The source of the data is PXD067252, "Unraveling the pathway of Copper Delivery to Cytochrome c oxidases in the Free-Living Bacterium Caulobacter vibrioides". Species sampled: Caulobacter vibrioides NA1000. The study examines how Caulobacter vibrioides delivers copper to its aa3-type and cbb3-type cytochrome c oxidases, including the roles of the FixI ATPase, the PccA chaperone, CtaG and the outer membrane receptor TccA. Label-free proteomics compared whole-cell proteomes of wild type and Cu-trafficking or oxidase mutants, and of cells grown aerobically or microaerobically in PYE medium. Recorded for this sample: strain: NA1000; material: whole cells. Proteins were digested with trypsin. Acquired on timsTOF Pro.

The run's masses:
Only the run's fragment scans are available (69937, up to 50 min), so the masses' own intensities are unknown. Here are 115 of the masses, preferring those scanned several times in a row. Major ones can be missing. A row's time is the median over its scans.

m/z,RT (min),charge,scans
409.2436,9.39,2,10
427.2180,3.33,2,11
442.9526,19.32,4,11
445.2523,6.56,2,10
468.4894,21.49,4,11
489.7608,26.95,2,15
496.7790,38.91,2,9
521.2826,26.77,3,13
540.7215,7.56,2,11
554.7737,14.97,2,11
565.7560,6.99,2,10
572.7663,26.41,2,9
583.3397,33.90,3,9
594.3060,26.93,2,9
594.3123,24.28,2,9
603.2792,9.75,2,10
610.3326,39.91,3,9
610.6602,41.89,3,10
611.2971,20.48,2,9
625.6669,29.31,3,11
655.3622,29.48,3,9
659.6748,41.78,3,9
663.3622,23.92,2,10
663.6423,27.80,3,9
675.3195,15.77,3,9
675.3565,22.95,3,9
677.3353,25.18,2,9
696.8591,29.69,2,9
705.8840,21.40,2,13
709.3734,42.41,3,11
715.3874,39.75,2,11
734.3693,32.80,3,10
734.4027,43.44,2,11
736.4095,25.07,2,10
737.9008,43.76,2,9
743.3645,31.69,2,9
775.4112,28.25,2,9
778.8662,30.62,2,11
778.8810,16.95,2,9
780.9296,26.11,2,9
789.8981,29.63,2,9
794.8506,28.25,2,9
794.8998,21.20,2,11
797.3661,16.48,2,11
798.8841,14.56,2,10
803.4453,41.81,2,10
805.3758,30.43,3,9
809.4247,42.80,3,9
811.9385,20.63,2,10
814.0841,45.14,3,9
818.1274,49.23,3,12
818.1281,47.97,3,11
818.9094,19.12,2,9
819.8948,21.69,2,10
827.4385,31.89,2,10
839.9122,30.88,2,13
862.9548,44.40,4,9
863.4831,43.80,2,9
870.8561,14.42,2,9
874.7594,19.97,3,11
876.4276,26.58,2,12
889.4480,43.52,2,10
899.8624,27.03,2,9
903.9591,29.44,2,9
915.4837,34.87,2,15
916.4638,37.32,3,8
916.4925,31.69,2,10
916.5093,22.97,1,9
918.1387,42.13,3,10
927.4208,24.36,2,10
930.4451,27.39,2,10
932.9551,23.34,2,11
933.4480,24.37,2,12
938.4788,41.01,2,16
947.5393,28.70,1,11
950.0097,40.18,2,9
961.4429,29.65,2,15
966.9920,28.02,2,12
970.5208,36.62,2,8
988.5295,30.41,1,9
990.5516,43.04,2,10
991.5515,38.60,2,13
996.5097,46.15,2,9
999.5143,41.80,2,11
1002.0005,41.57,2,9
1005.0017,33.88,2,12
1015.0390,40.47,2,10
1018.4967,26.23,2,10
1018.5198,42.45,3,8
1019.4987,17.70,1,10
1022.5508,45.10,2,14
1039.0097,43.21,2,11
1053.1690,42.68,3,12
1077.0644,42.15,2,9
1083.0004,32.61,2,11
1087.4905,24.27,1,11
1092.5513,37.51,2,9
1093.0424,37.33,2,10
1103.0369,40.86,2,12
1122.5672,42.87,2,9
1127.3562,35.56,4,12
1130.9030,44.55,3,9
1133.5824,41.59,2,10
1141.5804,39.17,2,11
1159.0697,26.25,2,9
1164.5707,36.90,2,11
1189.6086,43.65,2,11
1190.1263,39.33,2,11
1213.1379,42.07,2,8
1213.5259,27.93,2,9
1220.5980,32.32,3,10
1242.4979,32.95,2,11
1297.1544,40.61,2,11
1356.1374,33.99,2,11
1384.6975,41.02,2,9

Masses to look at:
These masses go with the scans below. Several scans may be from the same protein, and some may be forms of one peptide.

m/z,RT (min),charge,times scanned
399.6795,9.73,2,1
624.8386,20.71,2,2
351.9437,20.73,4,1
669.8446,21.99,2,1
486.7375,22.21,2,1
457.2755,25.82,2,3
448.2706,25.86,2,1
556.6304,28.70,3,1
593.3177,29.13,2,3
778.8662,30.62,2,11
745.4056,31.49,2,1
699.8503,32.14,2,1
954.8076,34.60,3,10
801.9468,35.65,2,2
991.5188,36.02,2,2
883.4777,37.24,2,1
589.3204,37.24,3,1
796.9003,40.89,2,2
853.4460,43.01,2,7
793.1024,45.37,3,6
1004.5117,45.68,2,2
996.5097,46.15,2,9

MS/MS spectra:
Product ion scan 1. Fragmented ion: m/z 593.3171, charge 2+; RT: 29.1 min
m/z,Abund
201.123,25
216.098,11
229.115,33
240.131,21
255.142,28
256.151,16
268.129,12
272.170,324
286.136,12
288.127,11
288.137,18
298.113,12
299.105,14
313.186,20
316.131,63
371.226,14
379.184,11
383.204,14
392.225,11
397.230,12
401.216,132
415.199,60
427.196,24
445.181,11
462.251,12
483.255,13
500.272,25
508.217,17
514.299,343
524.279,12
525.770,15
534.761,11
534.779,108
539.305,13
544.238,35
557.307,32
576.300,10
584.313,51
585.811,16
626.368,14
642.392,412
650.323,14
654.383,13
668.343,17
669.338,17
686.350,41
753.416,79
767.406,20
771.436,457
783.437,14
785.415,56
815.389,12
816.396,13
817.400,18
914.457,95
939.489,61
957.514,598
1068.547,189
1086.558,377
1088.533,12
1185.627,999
Assigned peaks: 201.123 [a2]; 229.115 [b2]; 255.142 [y2-NH3]; 272.170 [y2]; 313.186 [y5-NH3 2+]; 316.131 [int(EW)]; 371.226 [int(EKL)]; 383.204 [y3-H2O]; 401.216 [y3]; 415.199 [b3]; 500.272 [int(EKLE)]; 514.299 [y4]; 534.779 [y8-H2O 2+]; 544.238 [b4]; 557.307 [int(WEKL)]; 584.313 [parent-H2O 2+]; 642.392 [y5]; 753.416 [y6-H2O]; 767.406 [b6-H2O]; 771.436 [y6]; 785.415 [b6]; 914.457 [b7]; 939.489 [y7-H2O]; 957.514 [y7]; 1068.547 [y8-H2O]; 1086.558 [y8]; 1185.627 [parent]
Match: VEWEKLEPR
Estimated confidence: 99%
Runners-up: none
Protein: Alanine dehydrogenase (CCNA_03689, A0A0H3CC84)

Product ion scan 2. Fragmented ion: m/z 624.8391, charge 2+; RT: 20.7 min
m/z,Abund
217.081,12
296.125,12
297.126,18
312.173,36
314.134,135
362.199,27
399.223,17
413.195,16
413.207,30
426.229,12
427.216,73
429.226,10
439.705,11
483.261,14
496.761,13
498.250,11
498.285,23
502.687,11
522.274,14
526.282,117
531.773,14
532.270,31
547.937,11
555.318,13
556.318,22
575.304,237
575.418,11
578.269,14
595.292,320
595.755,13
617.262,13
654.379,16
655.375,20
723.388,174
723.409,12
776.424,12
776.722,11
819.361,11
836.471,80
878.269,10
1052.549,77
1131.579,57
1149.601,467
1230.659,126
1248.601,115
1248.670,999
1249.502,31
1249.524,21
Assigned peaks: 217.081 [int(SE)]; 296.125 [int(PSE-H2O)]; 312.173 [y2]; 314.134 [int(PSE)]; 362.199 [y6 2+]; 413.207 [b4]; 427.216 [int(PSEI)]; 483.261 [y8 2+]; 498.250 [y4]; 526.282 [b5]; 575.304 [y10 2+]; 578.269 [y5-NH3]; 595.292 [y5]; 654.379 [b6]; 723.388 [y6]; 836.471 [y7]; 1052.549 [y9]; 1131.579 [y10-H2O]; 1149.601 [y10]; 1248.670 [parent]
Match: VPSEIKPGEHR
Estimated confidence: 99%
Runners-up: none
Protein: Alanine dehydrogenase (CCNA_03689, A0A0H3CC84)

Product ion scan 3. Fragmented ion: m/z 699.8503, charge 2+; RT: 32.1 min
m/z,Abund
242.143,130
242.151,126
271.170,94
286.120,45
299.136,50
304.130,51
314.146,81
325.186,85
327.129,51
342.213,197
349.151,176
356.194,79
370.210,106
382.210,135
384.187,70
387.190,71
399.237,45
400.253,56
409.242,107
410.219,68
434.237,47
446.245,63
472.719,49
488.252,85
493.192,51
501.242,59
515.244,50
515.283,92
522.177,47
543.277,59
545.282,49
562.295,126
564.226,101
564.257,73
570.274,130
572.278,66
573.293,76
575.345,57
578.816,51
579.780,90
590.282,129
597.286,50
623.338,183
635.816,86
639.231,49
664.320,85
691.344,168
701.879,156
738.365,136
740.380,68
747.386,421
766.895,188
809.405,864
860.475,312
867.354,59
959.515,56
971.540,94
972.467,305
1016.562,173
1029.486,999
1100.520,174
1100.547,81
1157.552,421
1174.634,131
Assigned peaks: 242.151 [b3]; 342.213 [a5]; 349.151 [int(GAGY)]; 370.210 [b5]; 409.242 [y3]; 493.192 [int(DDVY)]; 515.244 [y9 2+]; 562.295 [a7]; 570.274 [y11-H2O 2+]; 572.278 [b7-H2O]; 590.282 [b7]; 623.338 [y5]; 635.816 [y12 2+]; 664.320 [y13 2+]; 691.344 [parent-NH3 2+]; 738.365 [y6]; 809.405 [y7]; 972.467 [y8]; 1029.486 [y9]; 1100.520 [y10]; 1157.552 [y11]
Match: AGLGAGYADDVYVK
Estimated confidence: 99%
Runners-up: none
Protein: Alanine dehydrogenase (CCNA_03689, A0A0H3CC84)

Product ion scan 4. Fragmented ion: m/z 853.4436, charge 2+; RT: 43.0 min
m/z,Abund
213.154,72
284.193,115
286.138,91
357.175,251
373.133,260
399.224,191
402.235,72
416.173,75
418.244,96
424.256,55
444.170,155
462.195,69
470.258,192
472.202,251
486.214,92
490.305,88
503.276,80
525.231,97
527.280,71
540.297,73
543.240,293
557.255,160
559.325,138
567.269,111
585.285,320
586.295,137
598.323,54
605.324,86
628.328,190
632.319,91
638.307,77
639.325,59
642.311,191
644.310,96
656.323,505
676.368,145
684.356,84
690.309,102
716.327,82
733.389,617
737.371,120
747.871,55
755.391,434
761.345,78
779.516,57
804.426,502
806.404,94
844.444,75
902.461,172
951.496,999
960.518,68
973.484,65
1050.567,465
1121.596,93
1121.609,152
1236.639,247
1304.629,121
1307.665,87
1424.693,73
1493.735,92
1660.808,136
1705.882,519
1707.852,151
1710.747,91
Assigned peaks: 284.193 [b3]; 286.138 [int(VAD)]; 357.175 [int(VADA)]; 373.133 [int(ADAD)]; 399.224 [b4]; 470.258 [b5]; 490.305 [y4]; 567.269 [b6-H2O]; 585.285 [b6]; 605.324 [y5]; 628.328 [a7]; 638.307 [b7-H2O]; 656.323 [b7]; 676.368 [y6]; 733.389 [y7]; 737.371 [b8-H2O]; 755.391 [b8]; 804.426 [y8]; 844.444 [parent-H2O 2+]; 902.461 [b9]; 951.496 [y9]; 973.484 [b10]; 1050.567 [y10]; 1121.596 [y11]; 1236.639 [y12]; 1307.665 [y13]; 1493.735 [y15]; 1705.882 [parent]
Match: IVADADAVFAGADMIVK
Estimated confidence: 99%
Runners-up: none
Protein: Alanine dehydrogenase (CCNA_03689, A0A0H3CC84)

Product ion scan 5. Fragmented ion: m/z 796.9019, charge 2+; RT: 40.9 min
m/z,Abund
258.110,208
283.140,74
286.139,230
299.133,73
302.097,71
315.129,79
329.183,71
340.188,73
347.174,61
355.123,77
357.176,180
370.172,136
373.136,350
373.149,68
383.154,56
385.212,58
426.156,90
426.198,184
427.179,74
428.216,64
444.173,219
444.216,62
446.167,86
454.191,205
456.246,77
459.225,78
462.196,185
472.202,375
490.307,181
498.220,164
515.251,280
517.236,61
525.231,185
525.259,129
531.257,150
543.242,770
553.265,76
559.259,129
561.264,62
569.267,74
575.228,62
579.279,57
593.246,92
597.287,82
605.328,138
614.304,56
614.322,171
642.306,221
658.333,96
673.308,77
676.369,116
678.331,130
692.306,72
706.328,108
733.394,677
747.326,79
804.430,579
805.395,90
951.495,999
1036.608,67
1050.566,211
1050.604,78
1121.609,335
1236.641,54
Against scan 4, this peptide measures about 113.08 Da lighter. Shared peaks include that scan's y5, y6, y7, y8, y9, y10, y11 and y12. Shifted by that mass: scan 4's b4 to 286.139 (b3 here), b5 to 357.176 (b4 here), b6 to 472.202 (b5 here), b7 to 543.242 (b6 here), b8 to 642.306 (b7 here).
Assigned peaks: 258.110 [int(ADA)]; 286.139 [b3]; 302.097 [int(DAD)]; 315.129 [int(AGAD)]; 329.183 [a4]; 347.174 [int(FAGA)]; 357.176 [b4]; 373.136 [int(ADAD)]; 454.191 [b5-H2O]; 459.225 [int(DMIV)]; 472.202 [b5]; 490.307 [y4]; 525.231 [b6-H2O]; 543.242 [b6]; 605.328 [y5]; 642.306 [b7]; 676.369 [y6]; 733.394 [y7]; 804.430 [y8]; 951.495 [y9]; 1050.566 [y10]; 1121.609 [y11]; 1236.641 [y12]
Match: VADADAVFAGADMIVK
Estimated confidence: 99%
Runners-up: none
Protein: Alanine dehydrogenase (CCNA_03689, A0A0H3CC84)

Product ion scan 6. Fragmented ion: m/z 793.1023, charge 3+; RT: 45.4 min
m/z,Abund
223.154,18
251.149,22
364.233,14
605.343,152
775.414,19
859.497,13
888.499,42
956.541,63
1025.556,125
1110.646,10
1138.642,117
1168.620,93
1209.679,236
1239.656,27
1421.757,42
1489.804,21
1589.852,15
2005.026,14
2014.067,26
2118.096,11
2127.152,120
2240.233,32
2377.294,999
Assigned peaks: 223.154 [a2]; 251.149 [b2]; 364.233 [b3]; 605.343 [b10 2+]; 775.414 [b6]; 888.499 [b7]; 956.541 [y9]; 1025.556 [b8]; 1110.646 [a9]; 1138.642 [b9]; 1168.620 [y11]; 1209.679 [b10]; 1239.656 [y12]; 1421.757 [b12]; 1489.804 [y14]; 1589.852 [b14]; 2005.026 [b18]; 2014.067 [y18]; 2118.096 [b19]; 2127.152 [y19]; 2240.233 [y20]; 2377.294 [parent]
Match: HILFTYLHLAPDPAQTEGLLK
Estimated confidence: 99%
Runners-up: none
Protein: Alanine dehydrogenase (CCNA_03689, A0A0H3CC84)

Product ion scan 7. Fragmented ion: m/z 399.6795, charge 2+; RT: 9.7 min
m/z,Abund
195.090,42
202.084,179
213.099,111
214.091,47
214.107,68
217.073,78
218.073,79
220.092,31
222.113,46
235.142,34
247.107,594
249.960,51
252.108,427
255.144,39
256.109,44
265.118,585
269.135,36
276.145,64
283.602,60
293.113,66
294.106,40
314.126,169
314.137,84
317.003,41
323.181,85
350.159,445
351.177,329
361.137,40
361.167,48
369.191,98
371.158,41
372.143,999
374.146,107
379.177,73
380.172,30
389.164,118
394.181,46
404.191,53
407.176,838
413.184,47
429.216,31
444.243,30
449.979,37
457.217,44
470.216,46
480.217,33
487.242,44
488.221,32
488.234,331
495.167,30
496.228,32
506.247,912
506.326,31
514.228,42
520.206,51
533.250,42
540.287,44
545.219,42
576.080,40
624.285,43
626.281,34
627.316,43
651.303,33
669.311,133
Assigned peaks: 195.090 [y2-H2O]; 213.099 [y2]; 252.108 [int(GHG)]; 265.118 [a2]; 293.113 [b2]; 350.159 [y3]; 351.177 [int(VGHG)]; 407.176 [y4]; 457.217 [int(YVGH)]; 506.247 [y5]; 669.311 [y6]
Match: EYVGHGH
Estimated confidence: 98%
Runners-up: none
Protein: Alanine dehydrogenase (CCNA_03689, A0A0H3CC84)

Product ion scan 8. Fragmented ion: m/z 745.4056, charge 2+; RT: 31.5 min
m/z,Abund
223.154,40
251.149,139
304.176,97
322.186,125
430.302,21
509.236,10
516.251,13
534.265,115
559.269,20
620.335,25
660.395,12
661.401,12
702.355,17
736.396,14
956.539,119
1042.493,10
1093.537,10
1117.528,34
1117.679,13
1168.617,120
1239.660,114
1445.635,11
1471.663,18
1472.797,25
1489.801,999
Relative to scan 6, this peptide measures about 887.49 Da lighter. Shared peaks include that scan's b2, y9, y11 and y12. Shifted by that mass: that scan's b10 to 322.186 (b3 here), b12 to 534.265 (b5 here), b14 to 702.355 (b7 here), b18 to 1117.528 (b11 here).
Assigned peaks: 223.154 [a2]; 251.149 [b2]; 304.176 [b3-H2O]; 322.186 [b3]; 430.302 [y4]; 509.236 [int(PDPAQ)]; 516.251 [b5-H2O]; 534.265 [b5]; 559.269 [b11 2+]; 620.335 [y12 2+]; 660.395 [y6]; 702.355 [b7]; 736.396 [parent-H2O 2+]; 956.539 [y9]; 1042.493 [b10-H2O]; 1117.528 [b11]; 1168.617 [y11]; 1239.660 [y12]; 1489.801 [parent]
Match: HLAPDPAQTEGLLK
Estimated confidence: 99%
Runners-up: none
Protein: Alanine dehydrogenase (CCNA_03689, A0A0H3CC84)

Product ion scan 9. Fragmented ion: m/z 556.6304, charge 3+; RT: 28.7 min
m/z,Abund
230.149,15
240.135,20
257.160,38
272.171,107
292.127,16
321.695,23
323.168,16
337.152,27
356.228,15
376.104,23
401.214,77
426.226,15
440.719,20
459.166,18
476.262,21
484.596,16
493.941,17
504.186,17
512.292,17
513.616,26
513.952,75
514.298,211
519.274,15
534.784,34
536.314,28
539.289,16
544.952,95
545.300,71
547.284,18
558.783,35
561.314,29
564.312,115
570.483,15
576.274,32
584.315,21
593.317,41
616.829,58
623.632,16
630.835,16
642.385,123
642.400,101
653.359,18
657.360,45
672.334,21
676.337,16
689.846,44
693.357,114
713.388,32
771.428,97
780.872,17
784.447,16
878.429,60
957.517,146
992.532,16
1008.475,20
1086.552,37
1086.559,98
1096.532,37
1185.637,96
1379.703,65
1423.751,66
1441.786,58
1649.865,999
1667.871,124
Against scan 1, this peptide measures about 482.25 Da heavier. Recurring here: scan 1's y2, y3, y4, y5, y6, y7 and y8.
Assigned peaks: 257.160 [int(QK)]; 272.171 [y2]; 321.695 [y5 2+]; 337.152 [b3-H2O]; 356.228 [int(QKV)]; 401.214 [y3]; 440.719 [b7-NH3 2+]; 513.616 [y12 3+]; 514.298 [y4]; 534.784 [y8-H2O 2+]; 564.312 [b5-H2O]; 584.315 [y9-H2O 2+]; 593.317 [y9 2+]; 642.400 [y5]; 657.360 [y10 2+]; 689.846 [b11-H2O 2+]; 693.357 [b6-H2O]; 771.428 [y6]; 957.517 [y7]; 1008.475 [b8-H2O]; 1086.559 [y8]; 1185.637 [y9]; 1379.703 [b11-NH3]; 1423.751 [y11-H2O]; 1441.786 [y11]; 1667.871 [parent]
Match: EPQKVEWEKLEPR
Estimated confidence: 99%
Runners-up: none
Protein: Alanine dehydrogenase (CCNA_03689, A0A0H3CC84)

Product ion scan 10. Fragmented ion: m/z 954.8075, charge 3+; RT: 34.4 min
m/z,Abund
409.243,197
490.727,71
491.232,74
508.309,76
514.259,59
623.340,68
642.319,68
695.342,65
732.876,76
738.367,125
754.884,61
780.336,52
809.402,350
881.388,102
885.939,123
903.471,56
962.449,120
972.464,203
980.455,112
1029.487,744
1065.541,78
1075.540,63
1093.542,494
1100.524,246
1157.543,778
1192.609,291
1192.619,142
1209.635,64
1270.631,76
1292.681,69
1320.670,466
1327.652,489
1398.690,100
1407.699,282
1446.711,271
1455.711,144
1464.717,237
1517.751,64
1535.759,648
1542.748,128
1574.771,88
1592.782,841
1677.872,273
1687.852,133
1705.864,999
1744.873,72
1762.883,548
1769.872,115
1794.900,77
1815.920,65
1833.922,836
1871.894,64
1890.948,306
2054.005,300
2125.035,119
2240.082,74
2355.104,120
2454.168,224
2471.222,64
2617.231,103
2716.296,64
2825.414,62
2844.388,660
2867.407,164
Relative to scan 3, this peptide measures about 1463.71 Da heavier. The peaks in common include that scan's y3, y5, y6, y7, y8, y9, y10 and y11. Moved by the same mass: scan 3's b3 to 1705.864 (b17 here), b5 to 1833.922 (b19 here), b7 to 2054.005 (b21 here).
Assigned peaks: 409.243 [y3]; 490.727 [b9 2+]; 491.232 [b9 2+ isotope]; 508.309 [y4]; 623.340 [y5]; 695.342 [b13-H2O 2+]; 738.367 [y6]; 780.336 [b7]; 809.402 [y7]; 881.388 [b8]; 962.449 [b9-H2O]; 972.464 [y8]; 980.455 [b9]; 1029.487 [y9]; 1065.541 [a10]; 1075.540 [b10-H2O]; 1093.542 [b10]; 1100.524 [y10]; 1157.543 [y11]; 1192.609 [b11]; 1270.631 [y12]; 1292.681 [a12]; 1320.670 [b12]; 1327.652 [y13]; 1398.690 [y14]; 1407.699 [b13]; 1446.711 [b14-H2O]; 1455.711 [y15]; 1464.717 [b14]; 1517.751 [b15-H2O]; 1535.759 [b15]; 1542.748 [y16]; 1574.771 [b16-H2O]; 1592.782 [b16]; 1677.872 [a17]; 1687.852 [b17-H2O]; 1705.864 [b17]; 1744.873 [b18-H2O]; 1762.883 [b18]; 1769.872 [y18]; 1815.920 [b19-H2O]; 1833.922 [b19]; 1890.948 [b20]; 2054.005 [b21]; 2125.035 [b22]; 2240.082 [b23]; 2355.104 [b24]; 2454.168 [b25]; 2471.222 [y25]; 2617.231 [b26]; 2716.296 [b27]
Match: EYVGHGHTVIVQSGAGLGAGYADDVYVK
Estimated confidence: 99%
Runners-up: none
Protein: Alanine dehydrogenase (CCNA_03689, A0A0H3CC84)

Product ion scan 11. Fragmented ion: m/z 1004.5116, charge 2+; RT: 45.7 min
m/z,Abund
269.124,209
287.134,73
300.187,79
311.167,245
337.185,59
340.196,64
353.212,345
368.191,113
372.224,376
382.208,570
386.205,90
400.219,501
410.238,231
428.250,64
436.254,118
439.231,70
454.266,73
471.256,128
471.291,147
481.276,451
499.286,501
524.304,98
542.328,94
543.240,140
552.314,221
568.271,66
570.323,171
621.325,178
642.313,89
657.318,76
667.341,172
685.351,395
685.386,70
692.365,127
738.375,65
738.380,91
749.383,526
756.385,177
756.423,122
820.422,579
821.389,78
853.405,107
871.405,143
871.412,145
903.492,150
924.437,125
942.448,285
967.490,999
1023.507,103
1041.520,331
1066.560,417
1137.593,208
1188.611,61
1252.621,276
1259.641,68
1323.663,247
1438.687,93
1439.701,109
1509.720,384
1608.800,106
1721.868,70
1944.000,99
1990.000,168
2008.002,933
Assigned peaks: 269.124 [b4-H2O]; 287.134 [b4]; 372.224 [a5]; 382.208 [b5-H2O]; 400.219 [b5]; 471.291 [a6]; 481.276 [b6-H2O]; 499.286 [b6]; 542.328 [a7]; 552.314 [b7-H2O]; 570.323 [b7]; 621.325 [y5]; 667.341 [b8-H2O]; 685.351 [b8]; 685.386 [y7-CH4SO]; 692.365 [y6]; 738.380 [b9-H2O]; 749.383 [y7]; 756.385 [b9]; 756.423 [y8-CH4SO]; 820.422 [y8]; 853.405 [b10-H2O]; 871.412 [b10]; 903.492 [y9-CH4SO]; 924.437 [b11-H2O]; 942.448 [b11]; 967.490 [y9]; 1023.507 [b12-H2O]; 1041.520 [b12]; 1066.560 [y10]; 1137.593 [y11]; 1252.621 [y12]; 1323.663 [y13]; 1438.687 [y14]; 1439.701 [y14 isotope]; 1509.720 [y15]; 1608.800 [y16]; 1721.868 [y17]; 2008.002 [parent]
Match: AGASIVADADAVFAGADM(+15.99)IVK
Estimated confidence: 99%
Runners-up: none
Protein: Alanine dehydrogenase (CCNA_03689, A0A0H3CC84)

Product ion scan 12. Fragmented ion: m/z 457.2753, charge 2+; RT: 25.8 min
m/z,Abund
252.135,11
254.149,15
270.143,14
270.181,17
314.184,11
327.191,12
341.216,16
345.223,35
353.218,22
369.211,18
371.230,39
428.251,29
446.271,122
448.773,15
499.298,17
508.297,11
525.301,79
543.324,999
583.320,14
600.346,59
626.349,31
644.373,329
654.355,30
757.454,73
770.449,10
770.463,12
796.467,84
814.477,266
Assigned peaks: 252.135 [int(PTA-H2O)]; 270.143 [int(PTA)]; 270.181 [b3]; 345.223 [y3]; 353.218 [b4-H2O]; 369.211 [int(GLTP)]; 371.230 [b4]; 446.271 [y4]; 543.324 [y5]; 644.373 [y6]; 757.454 [y7]; 796.467 [y8-H2O]; 814.477 [y8]
Match: VGLTPTAVR
Estimated confidence: 99%
Runners-up: none
Protein: Alanine dehydrogenase (CCNA_03689, A0A0H3CC84)

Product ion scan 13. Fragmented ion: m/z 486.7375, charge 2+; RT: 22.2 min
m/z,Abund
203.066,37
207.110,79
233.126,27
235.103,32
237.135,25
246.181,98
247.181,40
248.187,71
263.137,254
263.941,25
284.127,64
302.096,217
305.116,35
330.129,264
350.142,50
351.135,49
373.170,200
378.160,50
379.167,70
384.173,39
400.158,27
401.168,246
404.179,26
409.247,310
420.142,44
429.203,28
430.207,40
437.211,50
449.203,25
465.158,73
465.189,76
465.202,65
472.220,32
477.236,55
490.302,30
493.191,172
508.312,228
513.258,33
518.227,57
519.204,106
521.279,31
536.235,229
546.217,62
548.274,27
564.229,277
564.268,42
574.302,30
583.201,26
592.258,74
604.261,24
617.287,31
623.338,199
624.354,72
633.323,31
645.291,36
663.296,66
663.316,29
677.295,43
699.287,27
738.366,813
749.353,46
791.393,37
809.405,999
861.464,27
Relative to scan 3, the neutral mass is about 426.23 Da lighter. The peaks in common include that scan's y3, y5, y6 and y7.
Assigned peaks: 207.110 [a2]; 246.181 [y2]; 263.137 [int(VY)]; 302.096 [int(ADD)]; 330.129 [int(DDV)]; 401.168 [int(ADDV)]; 409.247 [y3]; 465.158 [b4]; 477.236 [int(DVYV)]; 490.302 [y4-H2O]; 493.191 [int(DDVY)]; 508.312 [y4]; 536.235 [a5]; 546.217 [b5-H2O]; 564.229 [b5]; 623.338 [y5]; 738.366 [y6]; 791.393 [y7-H2O]; 809.405 [y7]
Match: YADDVYVK
Estimated confidence: 99%
Runners-up: none
Protein: Alanine dehydrogenase (CCNA_03689, A0A0H3CC84)

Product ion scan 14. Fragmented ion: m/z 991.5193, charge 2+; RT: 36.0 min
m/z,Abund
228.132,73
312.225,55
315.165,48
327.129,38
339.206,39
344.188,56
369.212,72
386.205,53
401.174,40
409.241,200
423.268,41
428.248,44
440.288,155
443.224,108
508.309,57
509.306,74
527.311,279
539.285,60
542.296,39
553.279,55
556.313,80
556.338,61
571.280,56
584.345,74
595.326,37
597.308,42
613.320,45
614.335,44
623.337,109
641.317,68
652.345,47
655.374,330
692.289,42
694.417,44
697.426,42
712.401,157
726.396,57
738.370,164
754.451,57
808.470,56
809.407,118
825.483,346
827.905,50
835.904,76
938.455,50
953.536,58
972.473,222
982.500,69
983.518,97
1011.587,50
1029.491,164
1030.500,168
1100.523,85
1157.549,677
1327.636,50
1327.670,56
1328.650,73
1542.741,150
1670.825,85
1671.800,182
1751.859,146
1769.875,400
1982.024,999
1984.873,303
Compared with scan 3, this peptide measures about 583.34 Da heavier. The peaks in common include that scan's y3, y5, y6, y7, y8, y9, y10 and y11. Moved by the same mass: scan 3's b3 to 825.483 (b9 here), b5 to 953.536 (b11 here).
Assigned peaks: 228.132 [int(VQ)]; 312.225 [b3]; 315.165 [int(VQS)]; 409.241 [y3]; 423.268 [b4-NH3]; 428.248 [int(IVQS)]; 440.288 [b4]; 508.309 [y4]; 509.306 [b5-H2O]; 527.311 [b5]; 584.345 [b6]; 623.337 [y5]; 655.374 [b7]; 712.401 [b8]; 738.370 [y6]; 808.470 [b9-NH3]; 809.407 [y7]; 825.483 [b9]; 835.904 [y17 2+]; 953.536 [b11]; 972.473 [y8]; 982.500 [parent-H2O 2+]; 1029.491 [y9]; 1030.500 [y9 isotope]; 1100.523 [y10]; 1157.549 [y11]; 1327.636 [y13]; 1328.650 [y13 isotope]; 1542.741 [y16]; 1670.825 [y17]; 1751.859 [y18-H2O]; 1769.875 [y18]; 1982.024 [parent]
Match: VIVQSGAGLGAGYADDVYVK
Estimated confidence: 99%
Runners-up: none
Protein: Alanine dehydrogenase (CCNA_03689, A0A0H3CC84)

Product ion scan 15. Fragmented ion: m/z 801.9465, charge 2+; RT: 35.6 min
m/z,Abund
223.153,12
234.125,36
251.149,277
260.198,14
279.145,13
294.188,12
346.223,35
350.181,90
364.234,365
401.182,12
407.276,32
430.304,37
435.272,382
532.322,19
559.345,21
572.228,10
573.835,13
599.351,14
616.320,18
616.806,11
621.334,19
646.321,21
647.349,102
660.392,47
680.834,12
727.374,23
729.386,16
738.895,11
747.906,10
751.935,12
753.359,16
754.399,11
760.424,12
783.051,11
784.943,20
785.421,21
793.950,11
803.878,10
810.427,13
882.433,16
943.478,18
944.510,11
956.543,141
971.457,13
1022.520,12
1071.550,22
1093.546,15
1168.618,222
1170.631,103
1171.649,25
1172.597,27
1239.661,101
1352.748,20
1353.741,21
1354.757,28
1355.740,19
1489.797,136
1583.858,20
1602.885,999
Compared with scan 8, the neutral mass is about 113.08 Da heavier. The peaks in common include that scan's y4, y6, y9, y11 and y12. Moved by the same mass: scan 8's b2 to 364.234 (b3 here), b3 to 435.272 (b4 here), b5 to 647.349 (b6 here).
Assigned peaks: 223.153 [a2]; 251.149 [b2]; 260.198 [y2]; 346.223 [b3-H2O]; 364.234 [b3]; 407.276 [a4]; 430.304 [y4]; 435.272 [b4]; 532.322 [b5]; 559.345 [y5]; 647.349 [b6]; 660.392 [y6]; 956.543 [y9]; 1168.618 [y11]; 1239.661 [y12]; 1352.748 [y13]; 1353.741 [y13 isotope]; 1489.797 [y14]; 1602.885 [parent]
Match: LHLAPDPAQTEGLLK
Estimated confidence: 99%
Runners-up: none
Protein: Alanine dehydrogenase (CCNA_03689, A0A0H3CC84)

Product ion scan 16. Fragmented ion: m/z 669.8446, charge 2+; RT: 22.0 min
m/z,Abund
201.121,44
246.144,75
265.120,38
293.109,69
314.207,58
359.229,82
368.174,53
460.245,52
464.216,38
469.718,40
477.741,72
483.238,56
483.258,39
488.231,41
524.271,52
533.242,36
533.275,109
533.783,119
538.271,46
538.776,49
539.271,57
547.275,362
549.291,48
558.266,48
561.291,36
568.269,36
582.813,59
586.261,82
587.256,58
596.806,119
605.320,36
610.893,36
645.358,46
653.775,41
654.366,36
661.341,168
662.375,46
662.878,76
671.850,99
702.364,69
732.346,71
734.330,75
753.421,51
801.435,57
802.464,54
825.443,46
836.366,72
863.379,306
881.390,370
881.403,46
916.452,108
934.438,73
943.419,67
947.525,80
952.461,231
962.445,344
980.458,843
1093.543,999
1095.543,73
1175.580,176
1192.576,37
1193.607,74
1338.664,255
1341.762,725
Relative to scan 10, this peptide measures about 1523.73 Da lighter. Shared peaks include that scan's b8, b9 and b10. Moved by the same mass: that scan's y18 to 246.144 (y2 here).
Assigned peaks: 201.121 [int(TV)]; 246.144 [y2]; 265.120 [a2]; 293.109 [b2]; 314.207 [int(TVI)]; 359.229 [y3]; 538.271 [b10-H2O 2+]; 538.776 [b10-H2O 2+ isotope]; 547.275 [b10 2+]; 558.266 [a5]; 586.261 [b5]; 596.806 [b11 2+]; 605.320 [y11 2+]; 753.421 [y7]; 863.379 [b8-H2O]; 881.390 [b8]; 952.461 [a9]; 962.445 [b9-H2O]; 980.458 [b9]; 1093.543 [b10]
Match: EYVGHGHTVIVQ
Estimated confidence: 99%
Runners-up: none
Protein: Alanine dehydrogenase (CCNA_03689, A0A0H3CC84)

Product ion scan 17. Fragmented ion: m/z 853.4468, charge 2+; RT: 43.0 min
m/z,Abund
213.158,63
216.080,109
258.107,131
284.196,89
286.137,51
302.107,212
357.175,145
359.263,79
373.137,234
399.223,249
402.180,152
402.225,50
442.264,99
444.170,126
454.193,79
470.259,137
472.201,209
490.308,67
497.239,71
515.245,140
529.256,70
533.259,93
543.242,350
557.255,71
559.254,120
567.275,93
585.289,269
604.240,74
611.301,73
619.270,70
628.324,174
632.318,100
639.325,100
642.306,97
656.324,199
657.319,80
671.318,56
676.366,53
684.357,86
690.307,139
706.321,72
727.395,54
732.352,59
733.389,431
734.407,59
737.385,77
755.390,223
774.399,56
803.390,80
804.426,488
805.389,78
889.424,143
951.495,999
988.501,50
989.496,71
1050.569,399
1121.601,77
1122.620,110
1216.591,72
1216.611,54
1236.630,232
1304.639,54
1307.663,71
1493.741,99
Same precursor as scan 4 and at about the same time. Shared peaks include that scan's y7, y8, y9, y10, y11, y12, y13 and y15.
Assigned peaks: 213.158 [b2]; 258.107 [int(ADA)]; 284.196 [b3]; 286.137 [int(VAD)]; 357.175 [int(VADA)]; 359.263 [y3]; 373.137 [int(ADAD)]; 399.223 [b4]; 442.264 [a5]; 470.259 [b5]; 490.308 [y4]; 567.275 [b6-H2O]; 585.289 [b6]; 628.324 [a7]; 656.324 [b7]; 676.366 [y6]; 727.395 [a8]; 733.389 [y7]; 737.385 [b8-H2O]; 755.390 [b8]; 804.426 [y8]; 951.495 [y9]; 1050.569 [y10]; 1121.601 [y11]; 1216.591 [b13]; 1236.630 [y12]; 1307.663 [y13]; 1493.741 [y15]
Match: IVADADAVFAGADMIVK
Estimated confidence: 99%
Runners-up: none
Protein: Alanine dehydrogenase (CCNA_03689, A0A0H3CC84)

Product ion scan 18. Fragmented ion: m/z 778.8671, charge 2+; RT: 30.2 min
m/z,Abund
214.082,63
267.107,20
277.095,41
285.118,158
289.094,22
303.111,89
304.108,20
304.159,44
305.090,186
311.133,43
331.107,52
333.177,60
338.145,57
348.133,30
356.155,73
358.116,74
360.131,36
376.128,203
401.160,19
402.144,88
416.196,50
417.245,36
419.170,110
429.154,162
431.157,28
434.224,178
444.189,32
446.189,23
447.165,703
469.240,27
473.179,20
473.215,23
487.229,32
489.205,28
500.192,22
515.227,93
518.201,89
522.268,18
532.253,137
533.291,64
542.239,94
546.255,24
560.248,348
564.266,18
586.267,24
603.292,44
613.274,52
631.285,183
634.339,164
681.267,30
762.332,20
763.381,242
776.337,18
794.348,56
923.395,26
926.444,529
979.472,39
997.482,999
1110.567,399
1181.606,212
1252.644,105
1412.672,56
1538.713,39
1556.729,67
Assigned peaks: 277.095 [a3]; 289.094 [int(GC(+57.02)A)]; 303.111 [int(C(+57.02)AA)]; 305.090 [b3]; 333.177 [y3]; 348.133 [a4]; 358.116 [b4-H2O]; 360.131 [int(GC(+57.02)AA)]; 376.128 [b4]; 416.196 [int(C(+57.02)AAI)]; 419.170 [a5]; 429.154 [b5-H2O]; 434.224 [y4]; 447.165 [b5]; 532.253 [a6]; 533.291 [y5]; 542.239 [b6-H2O]; 560.248 [b6]; 603.292 [a7]; 613.274 [b7-H2O]; 631.285 [b7]; 634.339 [y6]; 763.381 [y7]; 776.337 [b8-H2O]; 794.348 [b8]; 923.395 [b9]; 926.444 [y8]; 979.472 [y9-H2O]; 997.482 [y9]; 1110.567 [y10]; 1181.606 [y11]; 1252.644 [y12]; 1412.672 [y13]; 1556.729 [parent]
Match: SGC(+57.02)AAIAYETVTDAK
Estimated confidence: 99%
Runners-up: none
Protein: Alanine dehydrogenase (CCNA_03689, A0A0H3CC84)

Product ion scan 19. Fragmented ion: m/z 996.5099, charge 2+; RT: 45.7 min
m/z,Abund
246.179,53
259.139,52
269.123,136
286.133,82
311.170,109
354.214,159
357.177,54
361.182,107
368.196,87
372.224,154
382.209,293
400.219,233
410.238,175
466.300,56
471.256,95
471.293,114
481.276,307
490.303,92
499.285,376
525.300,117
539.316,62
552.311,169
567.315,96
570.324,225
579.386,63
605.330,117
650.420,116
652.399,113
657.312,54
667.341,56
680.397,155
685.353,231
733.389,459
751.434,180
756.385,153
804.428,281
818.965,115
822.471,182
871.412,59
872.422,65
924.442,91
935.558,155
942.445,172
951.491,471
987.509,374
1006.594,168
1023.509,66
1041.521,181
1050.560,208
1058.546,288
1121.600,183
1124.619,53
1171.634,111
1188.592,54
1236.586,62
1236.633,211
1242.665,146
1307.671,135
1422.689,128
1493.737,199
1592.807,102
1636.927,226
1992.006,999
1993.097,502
Relative to scan 11, the neutral mass is about 16.00 Da lighter. Shared peaks include scan 11's b5, b6, b7, b8, b9, b10, b11 and b12. Moved by the same mass: that scan's y5 to 605.330, y7 to 733.389, y8 to 804.428, y9 to 951.491, y10 to 1050.560.
Assigned peaks: 246.179 [y2]; 269.123 [b4-H2O]; 357.177 [int(VADA)]; 372.224 [a5]; 382.209 [b5-H2O]; 400.219 [b5]; 471.293 [a6]; 481.276 [b6-H2O]; 490.303 [y4]; 499.285 [b6]; 552.311 [b7-H2O]; 570.324 [b7]; 605.330 [y5]; 667.341 [b8-H2O]; 685.353 [b8]; 733.389 [y7]; 756.385 [b9]; 804.428 [y8]; 871.412 [b10]; 872.422 [b10 isotope]; 924.442 [b11-H2O]; 942.445 [b11]; 951.491 [y9]; 987.509 [parent-H2O 2+]; 1023.509 [b12-H2O]; 1041.521 [b12]; 1050.560 [y10]; 1121.600 [y11]; 1188.592 [b13]; 1236.633 [y12]; 1307.671 [y13]; 1422.689 [y14]; 1493.737 [y15]; 1592.807 [y16]; 1992.006 [parent]
Match: AGASIVADADAVFAGADMIVK
Estimated confidence: 99%
Runners-up: none
Protein: Alanine dehydrogenase (CCNA_03689, A0A0H3CC84)

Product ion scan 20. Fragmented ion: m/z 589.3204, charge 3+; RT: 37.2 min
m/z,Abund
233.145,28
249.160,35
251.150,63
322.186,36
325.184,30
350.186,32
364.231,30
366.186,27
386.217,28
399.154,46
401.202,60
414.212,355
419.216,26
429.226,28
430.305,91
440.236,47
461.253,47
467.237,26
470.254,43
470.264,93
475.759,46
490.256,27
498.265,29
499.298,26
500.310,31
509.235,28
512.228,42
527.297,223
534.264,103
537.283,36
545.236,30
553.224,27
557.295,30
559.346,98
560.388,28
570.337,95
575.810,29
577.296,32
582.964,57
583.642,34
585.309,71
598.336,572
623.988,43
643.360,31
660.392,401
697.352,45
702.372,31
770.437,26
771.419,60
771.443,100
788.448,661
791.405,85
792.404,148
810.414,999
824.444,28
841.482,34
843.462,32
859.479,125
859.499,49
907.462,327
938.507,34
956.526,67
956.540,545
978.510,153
Compared with scan 15, the neutral mass is about 163.06 Da heavier. The peaks in common include scan 15's y4, y5, y6 and y9. Shifted by that mass: scan 15's b2 to 414.212 (b3 here), b3 to 527.297 (b4 here), b4 to 598.336 (b5 here), b6 to 810.414 (b7 here).
Assigned peaks: 249.160 [a2]; 251.150 [int(LH)]; 322.186 [y6-NH3 2+]; 364.231 [int(LHL)]; 386.217 [a3]; 401.202 [int(TEGL)]; 414.212 [b3]; 430.305 [y4]; 470.264 [y9-NH3 2+]; 509.235 [int(PDPAQ)]; 527.297 [b4]; 559.346 [y5]; 570.337 [a5]; 575.810 [y11-H2O 2+]; 583.642 [parent-NH3 3+]; 598.336 [b5]; 643.360 [y6-NH3]; 660.392 [y6]; 697.352 [b13 2+]; 770.437 [y7-H2O]; 771.419 [y7-NH3]; 788.448 [y7]; 792.404 [b7-H2O]; 810.414 [b7]; 841.482 [y8-H2O]; 859.479 [y8]; 907.462 [b8]; 956.540 [y9]; 978.510 [b9]
Match: YLHLAPDPAQTEGLLK
Estimated confidence: 99%
Runners-up: none
Protein: Alanine dehydrogenase (CCNA_03689, A0A0H3CC84)

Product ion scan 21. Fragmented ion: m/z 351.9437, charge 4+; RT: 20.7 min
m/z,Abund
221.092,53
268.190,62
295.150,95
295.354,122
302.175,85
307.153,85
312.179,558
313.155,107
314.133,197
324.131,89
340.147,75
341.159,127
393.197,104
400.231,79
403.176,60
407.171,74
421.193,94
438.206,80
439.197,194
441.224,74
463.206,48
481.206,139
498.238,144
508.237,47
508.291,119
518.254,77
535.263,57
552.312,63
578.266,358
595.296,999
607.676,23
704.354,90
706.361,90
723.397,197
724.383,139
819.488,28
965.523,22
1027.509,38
Against scan 2, the neutral mass is about 156.08 Da heavier. Recurring here: that scan's y2, y4, y5 and y6.
Assigned peaks: 295.150 [y2-NH3]; 312.179 [y2]; 324.131 [int(GEH)]; 441.224 [y3]; 498.238 [y4]; 578.266 [y5-NH3]; 595.296 [y5]; 706.361 [y6-NH3]; 723.397 [y6]; 965.523 [y8]
Match: VGVPSEIKPGEHR
Estimated confidence: 99%
Runners-up: none
Protein: Alanine dehydrogenase (CCNA_03689, A0A0H3CC84)

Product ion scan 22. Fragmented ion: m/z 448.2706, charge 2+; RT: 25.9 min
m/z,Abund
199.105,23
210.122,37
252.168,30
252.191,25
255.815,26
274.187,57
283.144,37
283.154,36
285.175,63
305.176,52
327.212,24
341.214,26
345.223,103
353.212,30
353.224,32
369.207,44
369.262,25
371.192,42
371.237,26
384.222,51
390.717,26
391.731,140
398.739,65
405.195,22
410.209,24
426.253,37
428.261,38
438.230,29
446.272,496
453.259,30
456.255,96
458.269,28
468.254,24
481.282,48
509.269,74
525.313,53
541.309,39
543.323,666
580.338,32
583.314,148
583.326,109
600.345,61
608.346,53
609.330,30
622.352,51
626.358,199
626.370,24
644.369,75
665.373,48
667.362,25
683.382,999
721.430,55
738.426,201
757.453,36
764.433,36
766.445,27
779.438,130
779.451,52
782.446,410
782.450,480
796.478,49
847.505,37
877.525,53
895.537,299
Assigned peaks: -
Match: no reliable match

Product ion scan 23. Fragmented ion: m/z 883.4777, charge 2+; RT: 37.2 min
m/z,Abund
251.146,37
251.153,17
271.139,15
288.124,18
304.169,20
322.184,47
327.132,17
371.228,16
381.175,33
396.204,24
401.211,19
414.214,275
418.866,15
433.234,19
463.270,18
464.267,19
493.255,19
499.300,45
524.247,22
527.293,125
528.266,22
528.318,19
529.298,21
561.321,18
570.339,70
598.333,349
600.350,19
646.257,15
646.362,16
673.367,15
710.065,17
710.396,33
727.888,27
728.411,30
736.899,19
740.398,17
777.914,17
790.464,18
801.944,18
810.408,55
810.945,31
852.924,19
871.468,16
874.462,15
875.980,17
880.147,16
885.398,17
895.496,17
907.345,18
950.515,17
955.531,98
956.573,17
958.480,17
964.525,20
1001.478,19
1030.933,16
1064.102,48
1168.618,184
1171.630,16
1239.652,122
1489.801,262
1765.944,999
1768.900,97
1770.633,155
Same neutral mass as scan 20, in a different charge state and at about the same time. Recurring here: that scan's b3, b4, b5 and b7.
Assigned peaks: 322.184 [int(HLA)]; 381.175 [int(APDP)]; 396.204 [b3-H2O]; 414.214 [b3]; 499.300 [a4]; 527.293 [b4]; 570.339 [a5]; 598.333 [b5]; 736.899 [y14-NH3 2+]; 801.944 [y15 2+]; 810.408 [b7]; 874.462 [parent-H2O 2+]; 1168.618 [y11]; 1239.652 [y12]; 1489.801 [y14]; 1765.944 [parent]
Match: YLHLAPDPAQTEGLLK
Estimated confidence: 85%
Runners-up: none
Protein: Alanine dehydrogenase (CCNA_03689, A0A0H3CC84)

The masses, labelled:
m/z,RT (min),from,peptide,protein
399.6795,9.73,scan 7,EYVGHGH,Alanine dehydrogenase (A0A0H3CC84)
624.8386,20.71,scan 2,VPSEIKPGEHR,Alanine dehydrogenase (A0A0H3CC84)
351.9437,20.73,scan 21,VGVPSEIKPGEHR,Alanine dehydrogenase (A0A0H3CC84)
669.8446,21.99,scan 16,EYVGHGHTVIVQ,Alanine dehydrogenase (A0A0H3CC84)
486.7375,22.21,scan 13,YADDVYVK,Alanine dehydrogenase (A0A0H3CC84)
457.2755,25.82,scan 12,VGLTPTAVR,Alanine dehydrogenase (A0A0H3CC84)
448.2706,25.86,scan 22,unknown,-
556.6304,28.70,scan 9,EPQKVEWEKLEPR,Alanine dehydrogenase (A0A0H3CC84)
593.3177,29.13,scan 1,VEWEKLEPR,Alanine dehydrogenase (A0A0H3CC84)
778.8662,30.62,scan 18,SGC(+57.02)AAIAYETVTDAK,Alanine dehydrogenase (A0A0H3CC84)
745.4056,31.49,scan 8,HLAPDPAQTEGLLK,Alanine dehydrogenase (A0A0H3CC84)
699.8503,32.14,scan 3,AGLGAGYADDVYVK,Alanine dehydrogenase (A0A0H3CC84)
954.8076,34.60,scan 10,EYVGHGHTVIVQSGAGLGAGYADDVYVK,Alanine dehydrogenase (A0A0H3CC84)
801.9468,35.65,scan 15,LHLAPDPAQTEGLLK,Alanine dehydrogenase (A0A0H3CC84)
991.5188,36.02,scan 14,VIVQSGAGLGAGYADDVYVK,Alanine dehydrogenase (A0A0H3CC84)
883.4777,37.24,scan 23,YLHLAPDPAQTEGLLK,Alanine dehydrogenase (A0A0H3CC84)
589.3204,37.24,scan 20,YLHLAPDPAQTEGLLK,Alanine dehydrogenase (A0A0H3CC84)
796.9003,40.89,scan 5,VADADAVFAGADMIVK,Alanine dehydrogenase (A0A0H3CC84)
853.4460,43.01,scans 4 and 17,IVADADAVFAGADMIVK,Alanine dehydrogenase (A0A0H3CC84)
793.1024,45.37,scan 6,HILFTYLHLAPDPAQTEGLLK,Alanine dehydrogenase (A0A0H3CC84)
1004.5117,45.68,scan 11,AGASIVADADAVFAGADM(+15.99)IVK,Alanine dehydrogenase (A0A0H3CC84)
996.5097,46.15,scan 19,AGASIVADADAVFAGADMIVK,Alanine dehydrogenase (A0A0H3CC84)

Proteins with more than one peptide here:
- Scans 1, 2, 3, 4, 5, 6, 7, 8, 9, 10, 11, 12, 13, 14, 15, 16, 17, 18, 19, 20, 21 and 23: 19 peptides of Alanine dehydrogenase (CCNA_03689, A0A0H3CC84). These scans cover residues 3-73 and 76-124 of its 370 residues.